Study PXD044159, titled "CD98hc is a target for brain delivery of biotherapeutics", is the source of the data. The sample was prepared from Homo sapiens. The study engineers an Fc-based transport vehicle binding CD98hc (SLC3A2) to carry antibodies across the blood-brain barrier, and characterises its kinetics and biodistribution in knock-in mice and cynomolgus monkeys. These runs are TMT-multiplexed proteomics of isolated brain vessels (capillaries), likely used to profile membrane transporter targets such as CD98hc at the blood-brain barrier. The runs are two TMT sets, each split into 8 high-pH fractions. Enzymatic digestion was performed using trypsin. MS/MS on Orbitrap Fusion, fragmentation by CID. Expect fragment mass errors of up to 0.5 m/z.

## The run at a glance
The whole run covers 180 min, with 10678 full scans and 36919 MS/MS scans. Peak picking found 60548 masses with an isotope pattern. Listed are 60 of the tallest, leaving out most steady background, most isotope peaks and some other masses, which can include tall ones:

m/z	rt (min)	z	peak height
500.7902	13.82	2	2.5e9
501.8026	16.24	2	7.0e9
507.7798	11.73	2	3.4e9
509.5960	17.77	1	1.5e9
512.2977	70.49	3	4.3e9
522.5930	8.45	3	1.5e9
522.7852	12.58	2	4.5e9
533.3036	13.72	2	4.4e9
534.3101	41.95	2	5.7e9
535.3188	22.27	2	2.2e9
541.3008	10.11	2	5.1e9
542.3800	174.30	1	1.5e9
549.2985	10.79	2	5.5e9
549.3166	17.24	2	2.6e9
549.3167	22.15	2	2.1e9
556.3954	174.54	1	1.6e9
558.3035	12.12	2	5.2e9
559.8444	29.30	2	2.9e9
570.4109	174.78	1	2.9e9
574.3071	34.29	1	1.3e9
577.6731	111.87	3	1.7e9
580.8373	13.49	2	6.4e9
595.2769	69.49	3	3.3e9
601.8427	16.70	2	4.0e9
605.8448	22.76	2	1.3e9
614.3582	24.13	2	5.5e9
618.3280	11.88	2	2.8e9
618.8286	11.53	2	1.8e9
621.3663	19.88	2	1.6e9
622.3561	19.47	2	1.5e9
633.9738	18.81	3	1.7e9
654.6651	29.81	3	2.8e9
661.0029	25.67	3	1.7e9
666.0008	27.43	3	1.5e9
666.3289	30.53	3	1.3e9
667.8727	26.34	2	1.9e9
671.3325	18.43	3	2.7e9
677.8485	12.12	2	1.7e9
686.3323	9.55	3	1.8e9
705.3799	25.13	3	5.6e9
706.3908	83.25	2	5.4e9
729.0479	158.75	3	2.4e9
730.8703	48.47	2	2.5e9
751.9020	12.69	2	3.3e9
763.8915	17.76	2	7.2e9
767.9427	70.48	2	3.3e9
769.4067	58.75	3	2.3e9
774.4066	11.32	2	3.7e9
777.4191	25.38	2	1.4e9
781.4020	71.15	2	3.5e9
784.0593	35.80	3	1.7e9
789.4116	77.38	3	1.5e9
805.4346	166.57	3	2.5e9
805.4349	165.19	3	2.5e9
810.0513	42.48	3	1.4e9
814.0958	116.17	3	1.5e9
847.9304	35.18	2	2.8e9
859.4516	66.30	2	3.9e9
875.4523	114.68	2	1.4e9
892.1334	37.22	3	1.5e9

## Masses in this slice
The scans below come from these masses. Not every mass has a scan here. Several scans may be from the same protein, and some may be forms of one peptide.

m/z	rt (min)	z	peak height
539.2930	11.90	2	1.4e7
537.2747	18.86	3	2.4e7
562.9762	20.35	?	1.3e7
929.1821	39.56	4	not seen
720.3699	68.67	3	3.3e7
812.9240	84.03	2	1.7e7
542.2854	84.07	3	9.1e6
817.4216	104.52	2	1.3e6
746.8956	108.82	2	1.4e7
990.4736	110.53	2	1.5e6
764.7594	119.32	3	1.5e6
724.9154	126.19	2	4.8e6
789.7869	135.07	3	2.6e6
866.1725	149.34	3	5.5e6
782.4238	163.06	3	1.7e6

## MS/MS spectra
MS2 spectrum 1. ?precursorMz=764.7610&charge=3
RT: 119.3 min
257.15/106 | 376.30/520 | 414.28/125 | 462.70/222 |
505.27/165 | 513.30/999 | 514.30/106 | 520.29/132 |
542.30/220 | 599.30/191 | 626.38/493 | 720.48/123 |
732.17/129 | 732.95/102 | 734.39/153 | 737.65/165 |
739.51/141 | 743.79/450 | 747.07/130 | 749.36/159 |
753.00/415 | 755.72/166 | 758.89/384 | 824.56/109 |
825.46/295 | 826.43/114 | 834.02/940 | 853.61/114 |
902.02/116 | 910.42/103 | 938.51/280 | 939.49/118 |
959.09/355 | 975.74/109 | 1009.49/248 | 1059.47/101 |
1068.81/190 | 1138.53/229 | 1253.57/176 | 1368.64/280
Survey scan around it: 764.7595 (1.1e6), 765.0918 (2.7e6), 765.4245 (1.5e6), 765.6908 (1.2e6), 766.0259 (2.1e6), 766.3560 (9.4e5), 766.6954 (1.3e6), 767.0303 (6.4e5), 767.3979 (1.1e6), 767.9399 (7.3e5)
What each peak is: 376.30 -> y1+ +K(+229.16), 513.30 -> y2+ +H, 257.15 -> y2++, 626.38 -> y3+ +L, 739.51 -> y4+ +L, 853.61 -> y5+ +N, 462.70 -> y6++ +A, 520.29 -> y7++ +D, 734.39 -> y11++, 975.74 -> y16++, 414.28 -> b2+ +(+229.16)-LA, 542.30 -> b3+ +Q, 599.30 -> b4+ +G, 825.46 -> b6+ +PE, 938.51 -> b7+ +L, 1009.49 -> b8+ +A, 505.27 -> b8++, 1138.53 -> b9+ +E, 1253.57 -> b10+ +D, 1368.64 -> b11+ +D, 720.48 -> b12++ +A, 834.02 -> b14++ +NL, 959.09 -> b16++ +LH, 758.89 -> precursor-H2O+++, 826.43 -> b6+ isotope, 939.49 -> b7+ isotope
Possible identities:
* (+229.16)-LAQGPELAEDDANLLHK(+229.16) (almost certain, 99%)

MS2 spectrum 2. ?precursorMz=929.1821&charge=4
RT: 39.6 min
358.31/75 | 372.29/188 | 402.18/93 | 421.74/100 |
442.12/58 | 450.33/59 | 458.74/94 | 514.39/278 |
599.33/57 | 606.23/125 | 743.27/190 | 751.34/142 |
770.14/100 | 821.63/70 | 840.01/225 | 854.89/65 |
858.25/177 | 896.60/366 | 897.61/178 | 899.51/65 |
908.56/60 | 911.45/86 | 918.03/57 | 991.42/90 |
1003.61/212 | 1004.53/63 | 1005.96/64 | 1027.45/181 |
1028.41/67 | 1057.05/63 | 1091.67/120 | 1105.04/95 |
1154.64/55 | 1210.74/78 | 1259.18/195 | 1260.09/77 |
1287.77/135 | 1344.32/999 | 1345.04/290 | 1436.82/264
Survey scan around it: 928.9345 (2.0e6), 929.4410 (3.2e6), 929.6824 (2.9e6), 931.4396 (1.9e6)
What each peak is: 442.12 -> y4+, 1003.61 -> y21++, 1210.74 -> y25++, 1259.18 -> y26++ +P, 840.01 -> y26+++, 1287.77 -> y27++ +G, 1344.32 -> y28++ +P(+15.99), 896.60 -> y28+++, 1436.82 -> y30++ +GQ, 991.42 -> y31+++ +V, 1105.04 -> y34+++ +FGH, 402.18 -> b2+ +(+229.16)-GD, 606.23 -> b4+ +FG, 743.27 -> b5+ +H, 372.29 -> b5++, 421.74 -> b6++ +V, 899.51 -> b7+ +G, 450.33 -> b7++, 1027.45 -> b8+ +Q, 514.39 -> b8++, 599.33 -> b10++ +P(+15.99)G, 854.89 -> b15++, 821.63 -> b23+++, 1005.96 -> b29+++, 1091.67 -> b32+++ +AGE, 770.14 -> b21+++ or y24+++, 1028.41 -> b8+ isotope
Possible identities:
* (+229.16)-GDFGHVGQP(+15.99)GPP(+15.99)GEDGERGAEGPP(+15.99)GPTGQAGEP(+15.99)GPR (less likely, 30%)

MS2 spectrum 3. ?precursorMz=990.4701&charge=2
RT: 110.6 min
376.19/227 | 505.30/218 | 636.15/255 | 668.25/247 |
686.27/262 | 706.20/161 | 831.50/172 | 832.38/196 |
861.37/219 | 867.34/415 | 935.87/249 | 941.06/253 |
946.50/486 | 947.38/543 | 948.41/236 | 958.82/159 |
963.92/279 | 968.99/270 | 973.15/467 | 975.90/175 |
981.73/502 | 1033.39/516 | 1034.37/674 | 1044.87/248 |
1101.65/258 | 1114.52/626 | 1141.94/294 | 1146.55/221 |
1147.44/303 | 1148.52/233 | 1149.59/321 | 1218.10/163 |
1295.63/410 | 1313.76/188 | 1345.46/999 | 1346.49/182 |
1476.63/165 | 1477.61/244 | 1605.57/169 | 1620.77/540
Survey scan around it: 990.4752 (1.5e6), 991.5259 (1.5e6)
What each peak is: 376.19 -> y1+ +K(+229.16), 505.30 -> y2+ +E, 668.25 -> y3+ +Y, 831.50 -> y4+ +Y, 946.50 -> y5+ +D, 1033.39 -> y6+ +S, 1146.55 -> y7+ +L, 1476.63 -> y10+ +SDQ, 706.20 -> b6+, 947.38 -> b8+ +QL, 1034.37 -> b9+ +S, 1149.59 -> b10+ +D, 686.27 -> y9-H2O++, 981.73 -> precursor-H2O++, 948.41 -> b8+ isotope
Possible identities:
* LQDFSDQLSDYYEK(+229.16) (almost certain, 99%)

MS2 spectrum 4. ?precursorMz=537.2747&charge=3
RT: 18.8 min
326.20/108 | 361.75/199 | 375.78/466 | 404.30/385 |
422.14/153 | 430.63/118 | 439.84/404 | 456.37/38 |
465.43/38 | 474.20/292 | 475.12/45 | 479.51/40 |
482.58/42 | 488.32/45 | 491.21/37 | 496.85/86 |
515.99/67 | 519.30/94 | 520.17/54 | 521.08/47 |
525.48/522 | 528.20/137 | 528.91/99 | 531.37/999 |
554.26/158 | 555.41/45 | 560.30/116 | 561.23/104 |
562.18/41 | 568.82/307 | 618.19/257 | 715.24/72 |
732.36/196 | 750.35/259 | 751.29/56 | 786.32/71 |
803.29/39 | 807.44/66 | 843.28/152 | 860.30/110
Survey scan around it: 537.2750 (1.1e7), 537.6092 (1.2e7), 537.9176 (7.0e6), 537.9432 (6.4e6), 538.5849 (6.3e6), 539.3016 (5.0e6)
What each peak is: 474.20 -> y4+, 561.23 -> y5+ +S, 618.19 -> y6+ +G, 803.29 -> y8+ +AN, 860.30 -> y9+ +G, 430.63 -> y9++, 528.91 -> y11++ +PV, 554.26 -> b4+, 326.20 -> b5++ +P, 750.35 -> b6+ +V, 375.78 -> b6++, 807.44 -> b7+ +G, 404.30 -> b7++, 439.84 -> b8++ +A, 496.85 -> b9++ +N, 525.48 -> b10++ +G, 568.82 -> b11++ +S, 715.24 -> y7-NH3+, 786.32 -> y8-NH3+, 843.28 -> y9-NH3+, 422.14 -> y9-NH3++ or y9-H2O++, 732.36 -> y7+ or b6-H2O+, 531.37 -> precursor-H2O+++, 475.12 -> y4+ isotope, 555.41 -> b4+ isotope, 562.18 -> y5+ isotope, 751.29 -> b6+ isotope
Possible identities:
* (+229.16)-GPP(+15.99)GPVGANGSP(+15.99)GER (more likely than not, 70%)

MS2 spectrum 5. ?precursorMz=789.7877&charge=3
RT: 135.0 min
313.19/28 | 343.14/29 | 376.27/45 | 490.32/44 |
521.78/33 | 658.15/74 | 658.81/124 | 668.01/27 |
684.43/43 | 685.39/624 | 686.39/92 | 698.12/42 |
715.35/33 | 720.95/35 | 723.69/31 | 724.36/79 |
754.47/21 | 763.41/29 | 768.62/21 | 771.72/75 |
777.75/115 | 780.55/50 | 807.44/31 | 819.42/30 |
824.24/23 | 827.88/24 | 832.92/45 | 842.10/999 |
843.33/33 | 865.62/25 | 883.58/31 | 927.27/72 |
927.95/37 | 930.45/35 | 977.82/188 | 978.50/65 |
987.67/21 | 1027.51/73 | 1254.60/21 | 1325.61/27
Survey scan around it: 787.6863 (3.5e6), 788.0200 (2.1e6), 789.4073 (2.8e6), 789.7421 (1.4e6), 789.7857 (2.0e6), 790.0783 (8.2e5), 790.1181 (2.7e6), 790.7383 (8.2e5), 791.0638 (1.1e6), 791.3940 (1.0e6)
What each peak is: 376.27 -> y1+ +K(+229.16), 685.39 -> y4+ +PPD, 1254.60 -> b11+, 1325.61 -> b12+ +A, 842.10 -> b13++ +K(+229.16), 686.39 -> y4+ isotope
Possible identities:
* EIEGEEIEIVLAK(+229.16)PPDK(+229.16) (less likely, 30%)

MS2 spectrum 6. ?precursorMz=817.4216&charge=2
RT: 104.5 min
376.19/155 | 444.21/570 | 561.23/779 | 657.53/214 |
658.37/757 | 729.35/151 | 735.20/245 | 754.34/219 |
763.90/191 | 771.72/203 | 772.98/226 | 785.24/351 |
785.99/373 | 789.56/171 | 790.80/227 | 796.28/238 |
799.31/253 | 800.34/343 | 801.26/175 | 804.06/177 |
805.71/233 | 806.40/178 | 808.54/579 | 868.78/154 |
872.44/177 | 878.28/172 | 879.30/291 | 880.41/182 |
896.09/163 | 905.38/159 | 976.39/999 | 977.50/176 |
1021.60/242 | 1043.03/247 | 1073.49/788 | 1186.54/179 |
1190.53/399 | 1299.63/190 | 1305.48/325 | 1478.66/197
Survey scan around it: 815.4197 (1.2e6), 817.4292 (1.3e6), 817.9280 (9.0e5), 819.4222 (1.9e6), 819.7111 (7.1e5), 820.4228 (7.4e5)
What each peak is: 561.23 -> y4+, 905.38 -> y7+ +TQD, 976.39 -> y8+ +A, 1190.53 -> y10+ +VD, 1305.48 -> y11+ +D, 444.21 -> b2+ +(+229.16)-VD, 658.37 -> b4+ +VD, 729.35 -> b5+ +A, 1073.49 -> b8+ +TQD, 1186.54 -> b9+ +L, 1299.63 -> b10+ +I, 808.54 -> precursor-H2O++, 977.50 -> y8+ isotope
Possible identities:
* (+229.16)-VDVDATQDLIC(+57.02)R (almost certain, 99%)

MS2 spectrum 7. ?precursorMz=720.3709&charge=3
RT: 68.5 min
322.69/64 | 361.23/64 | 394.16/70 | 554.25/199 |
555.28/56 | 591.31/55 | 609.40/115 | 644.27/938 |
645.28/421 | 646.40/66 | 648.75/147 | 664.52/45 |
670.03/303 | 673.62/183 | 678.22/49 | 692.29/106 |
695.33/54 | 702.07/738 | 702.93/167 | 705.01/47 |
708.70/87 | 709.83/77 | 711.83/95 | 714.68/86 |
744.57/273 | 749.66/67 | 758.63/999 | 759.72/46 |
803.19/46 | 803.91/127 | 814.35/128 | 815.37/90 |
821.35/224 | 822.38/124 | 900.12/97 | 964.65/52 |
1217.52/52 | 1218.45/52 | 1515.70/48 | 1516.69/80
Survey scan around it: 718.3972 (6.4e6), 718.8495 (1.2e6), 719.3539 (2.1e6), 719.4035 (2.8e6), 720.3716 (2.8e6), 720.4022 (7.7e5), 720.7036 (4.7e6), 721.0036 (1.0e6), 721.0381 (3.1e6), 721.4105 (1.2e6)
What each peak is: 361.23 -> y3+ +EGR, 644.27 -> y6+ +P(+15.99)GL, 322.69 -> y6++, 814.35 -> y8+ +GL, 670.03 -> y13++, 554.25 -> b4+, 821.35 -> b7+ +PP(+15.99)G, 1217.52 -> b11+, 609.40 -> b11++, 673.62 -> b12++ +Q, 702.07 -> b13++ +G, 1515.70 -> b14+ +L, 758.63 -> b14++, 900.12 -> b17++ +P(+15.99)GL, 964.65 -> b18++ +E, 664.52 -> b12-H2O++, 714.68 -> precursor-H2O+++, 555.28 -> b4+ isotope, 645.28 -> y6+ isotope, 822.38 -> b7+ isotope
Possible identities:
* (+229.16)-GPP(+15.99)GPP(+15.99)GPP(+15.99)GEQGLP(+15.99)GLEGR (less likely, 30%)

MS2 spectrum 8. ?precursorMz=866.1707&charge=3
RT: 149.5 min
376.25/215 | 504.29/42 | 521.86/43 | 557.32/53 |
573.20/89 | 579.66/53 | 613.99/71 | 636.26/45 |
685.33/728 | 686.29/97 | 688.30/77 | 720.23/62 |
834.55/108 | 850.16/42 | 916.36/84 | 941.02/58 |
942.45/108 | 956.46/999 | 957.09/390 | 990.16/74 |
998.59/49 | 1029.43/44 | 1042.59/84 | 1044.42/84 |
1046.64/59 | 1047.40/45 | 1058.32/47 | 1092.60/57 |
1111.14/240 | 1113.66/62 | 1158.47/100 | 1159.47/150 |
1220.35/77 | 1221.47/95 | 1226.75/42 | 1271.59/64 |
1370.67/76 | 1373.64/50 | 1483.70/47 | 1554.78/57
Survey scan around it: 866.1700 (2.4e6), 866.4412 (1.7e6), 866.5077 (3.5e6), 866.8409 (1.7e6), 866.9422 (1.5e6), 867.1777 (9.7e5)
What each peak is: 376.25 -> y1+ +K(+229.16), 685.33 -> y4+ +PPD, 1042.59 -> y5+ +K(+229.16), 521.86 -> y5++, 1113.66 -> y6+ +A, 557.32 -> y6++, 1226.75 -> y7+ +L, 613.99 -> y7++, 998.59 -> y14++, 916.36 -> b6+, 1029.43 -> b7+ +I, 1158.47 -> b8+ +E, 579.66 -> b8++, 1271.59 -> b9+ +I, 636.26 -> b9++, 1370.67 -> b10+ +V, 1483.70 -> b11+ +L, 1554.78 -> b12+ +A, 956.46 -> b13++ +K(+229.16), 1111.14 -> b16++ +PPD, 1044.42 -> b15-H2O++, 573.20 -> a3+, 686.29 -> y4+ isotope
Possible identities:
* (+229.16)-EIEGEEIEIVLAK(+229.16)PPDK(+229.16) (almost certain, 99%)

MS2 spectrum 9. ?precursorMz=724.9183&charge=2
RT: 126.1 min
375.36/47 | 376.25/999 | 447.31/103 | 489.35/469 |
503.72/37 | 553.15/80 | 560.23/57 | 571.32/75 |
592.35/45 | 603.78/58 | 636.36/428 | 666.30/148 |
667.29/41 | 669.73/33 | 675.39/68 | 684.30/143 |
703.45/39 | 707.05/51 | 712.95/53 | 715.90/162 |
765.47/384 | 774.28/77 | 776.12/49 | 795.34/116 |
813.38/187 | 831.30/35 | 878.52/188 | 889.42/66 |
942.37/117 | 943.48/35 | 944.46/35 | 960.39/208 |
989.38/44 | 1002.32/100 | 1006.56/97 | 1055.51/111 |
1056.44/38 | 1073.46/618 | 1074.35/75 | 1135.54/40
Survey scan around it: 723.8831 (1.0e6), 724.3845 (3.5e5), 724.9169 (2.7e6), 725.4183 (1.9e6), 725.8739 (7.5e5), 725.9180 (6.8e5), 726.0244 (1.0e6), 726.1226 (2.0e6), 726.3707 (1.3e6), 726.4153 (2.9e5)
What each peak is: 376.25 -> y1+ +K(+229.16), 489.35 -> y2+ +I, 636.36 -> y3+ +F, 765.47 -> y4+ +E, 878.52 -> y5+ +L, 1006.56 -> y6+ +Q, 503.72 -> y6++, 1135.54 -> y7+ +E, 603.78 -> y8++ +A, 571.32 -> b5+, 684.30 -> b6+ +L, 813.38 -> b7+ +E, 960.39 -> b8+ +F, 1073.46 -> b9+ +I, 553.15 -> b5-H2O+, 666.30 -> b6-H2O+, 795.34 -> b7-H2O+, 942.37 -> b8-H2O+, 1055.51 -> b9-H2O+, 715.90 -> precursor-H2O++, 1074.35 -> b9+ isotope
Possible identities:
* ELAEQLEFIK(+229.16) (highly likely, 90%)

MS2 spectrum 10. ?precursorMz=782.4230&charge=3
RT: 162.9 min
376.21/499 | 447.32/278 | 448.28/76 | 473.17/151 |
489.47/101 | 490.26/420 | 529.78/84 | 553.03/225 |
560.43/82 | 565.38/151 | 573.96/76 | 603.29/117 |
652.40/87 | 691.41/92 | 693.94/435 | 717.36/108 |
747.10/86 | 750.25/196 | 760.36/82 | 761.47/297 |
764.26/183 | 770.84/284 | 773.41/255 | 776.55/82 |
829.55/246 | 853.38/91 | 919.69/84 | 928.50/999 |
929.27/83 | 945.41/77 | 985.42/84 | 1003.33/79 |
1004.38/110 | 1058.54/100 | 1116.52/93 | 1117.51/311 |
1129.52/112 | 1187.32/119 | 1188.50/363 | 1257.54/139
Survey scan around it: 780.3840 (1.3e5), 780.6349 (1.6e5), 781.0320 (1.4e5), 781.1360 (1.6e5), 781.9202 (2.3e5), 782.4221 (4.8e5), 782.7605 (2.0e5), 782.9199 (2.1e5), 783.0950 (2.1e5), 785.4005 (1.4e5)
What each peak is: 376.21 -> y1+ +K(+229.16), 490.26 -> y2+ +N, 603.29 -> y3+ +L, 717.36 -> y4+ +N, 945.41 -> b6+, 1058.54 -> b7+ +L, 529.78 -> b7++, 1129.52 -> b8+ +A, 565.38 -> b8++, 1257.54 -> b9+ +Q, 693.94 -> b10++ +E, 750.25 -> b11++ +L, 928.50 -> b14++ +ENL, 985.42 -> b15++ +N, 473.17 -> y2-NH3+ or b6++, 776.55 -> precursor-H2O+++
Possible identities:
* (+229.16)-TDQEELLAQELENLNK(+229.16) (almost certain, 99%)

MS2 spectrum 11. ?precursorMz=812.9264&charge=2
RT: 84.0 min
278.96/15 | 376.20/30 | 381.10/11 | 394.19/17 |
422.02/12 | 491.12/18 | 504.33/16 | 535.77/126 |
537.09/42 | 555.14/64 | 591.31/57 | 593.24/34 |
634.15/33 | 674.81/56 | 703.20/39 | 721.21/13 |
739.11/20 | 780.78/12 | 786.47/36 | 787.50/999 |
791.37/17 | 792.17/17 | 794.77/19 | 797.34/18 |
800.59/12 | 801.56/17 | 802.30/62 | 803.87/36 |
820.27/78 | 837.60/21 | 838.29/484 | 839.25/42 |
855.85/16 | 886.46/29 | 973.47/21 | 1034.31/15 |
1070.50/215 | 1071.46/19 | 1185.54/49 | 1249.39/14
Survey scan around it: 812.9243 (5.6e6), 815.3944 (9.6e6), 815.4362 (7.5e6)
What each peak is: 376.20 -> y1+ +K(+229.16), 591.31 -> y3+ +SQ, 787.50 -> y5+ +PV, 886.46 -> y6+ +V, 973.47 -> y7+ +S, 1070.50 -> y8+ +P, 535.77 -> y8++, 1185.54 -> y9+ +D, 593.24 -> y9++, 674.81 -> y10++ +Y, 555.14 -> b4+, 739.11 -> b6+ +PS, 838.29 -> b7+ +V, 537.09 -> b4-H2O+, 634.15 -> b5-H2O+, 721.21 -> b6-H2O+, 820.27 -> b7-H2O+, 803.87 -> precursor-H2O++, 839.25 -> b7+ isotope, 1071.46 -> y8+ isotope
Possible identities:
* EFYDPSVPVSQK(+229.16) (almost certain, 99%)

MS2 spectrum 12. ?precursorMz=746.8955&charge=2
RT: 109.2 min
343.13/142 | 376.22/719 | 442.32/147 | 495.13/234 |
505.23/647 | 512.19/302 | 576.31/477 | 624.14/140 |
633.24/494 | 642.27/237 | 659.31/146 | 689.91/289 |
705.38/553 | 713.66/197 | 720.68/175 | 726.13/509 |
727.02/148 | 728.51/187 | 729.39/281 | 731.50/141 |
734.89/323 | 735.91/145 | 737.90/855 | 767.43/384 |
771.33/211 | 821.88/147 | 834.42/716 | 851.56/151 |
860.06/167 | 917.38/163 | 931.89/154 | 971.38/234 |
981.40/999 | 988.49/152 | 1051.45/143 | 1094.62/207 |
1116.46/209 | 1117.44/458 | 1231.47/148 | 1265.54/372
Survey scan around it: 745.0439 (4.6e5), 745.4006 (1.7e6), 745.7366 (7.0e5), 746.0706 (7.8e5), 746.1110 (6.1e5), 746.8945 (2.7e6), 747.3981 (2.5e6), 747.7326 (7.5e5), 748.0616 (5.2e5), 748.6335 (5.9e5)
What each peak is: 376.22 -> y1+ +K(+229.16), 505.23 -> y2+ +E, 576.31 -> y3+ +A, 705.38 -> y4+ +E, 834.42 -> y5+ +E, 981.40 -> y6+ +F, 1094.62 -> y7+ +L, 1265.54 -> y9+ +GN, 633.24 -> y9++, 689.91 -> y10++ +I, 512.19 -> b5+, 659.31 -> b6+ +F, 917.38 -> b8+ +EE, 988.49 -> b9+ +A, 1117.44 -> b10+ +E, 495.13 -> b5-NH3+, 642.27 -> b6-NH3+, 771.33 -> b7-NH3+, 971.38 -> b9-NH3+, 737.90 -> precursor-H2O++
Possible identities:
* NIGNLFEEAEK(+229.16) (almost certain, 99%)

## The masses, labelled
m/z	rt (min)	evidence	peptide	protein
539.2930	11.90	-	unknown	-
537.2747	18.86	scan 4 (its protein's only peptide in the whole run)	(+229.16)-GPP(+15.99)GPVGANGSP(+15.99)GER (uncertain)	COL5A3, if the peptide is right (rests on one peptide)
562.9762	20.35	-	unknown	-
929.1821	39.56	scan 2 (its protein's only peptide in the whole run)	(+229.16)-GDFGHVGQP(+15.99)GPP(+15.99)GEDGERGAEGPP(+15.99)GPTGQAGEP(+15.99)GPR (only a guess)	COL5A3, if the peptide is right (rests on one peptide)
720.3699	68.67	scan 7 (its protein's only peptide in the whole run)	(+229.16)-GPP(+15.99)GPP(+15.99)GPP(+15.99)GEQGLP(+15.99)GLEGR (only a guess)	COL5A3, if the peptide is right (rests on one peptide)
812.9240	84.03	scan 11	EFYDPSVPVSQK(+229.16)	CLDN5
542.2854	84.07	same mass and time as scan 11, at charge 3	EFYDPSVPVSQK(+229.16)	CLDN5
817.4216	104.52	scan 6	(+229.16)-VDVDATQDLIC(+57.02)R	LRRC32
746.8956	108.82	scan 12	NIGNLFEEAEK(+229.16)	LAMB1
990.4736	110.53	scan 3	LQDFSDQLSDYYEK(+229.16)	APOB
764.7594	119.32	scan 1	(+229.16)-LAQGPELAEDDANLLHK(+229.16)	WASF1
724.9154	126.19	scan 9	ELAEQLEFIK(+229.16)	LAMB1
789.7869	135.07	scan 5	EIEGEEIEIVLAK(+229.16)PPDK(+229.16) (only a guess)	HNRNPR, if the peptide is right
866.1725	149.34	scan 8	(+229.16)-EIEGEEIEIVLAK(+229.16)PPDK(+229.16)	HNRNPR
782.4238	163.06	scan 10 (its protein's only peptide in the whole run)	(+229.16)-TDQEELLAQELENLNK(+229.16)	PDE4A (rests on one peptide)

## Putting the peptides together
- Scans 9 and 12: 2 peptides of Laminin subunit beta-1 (LAMB1, P07942). These scans cover residues 1245-1255 and 1301-1310 of its 1786 residues.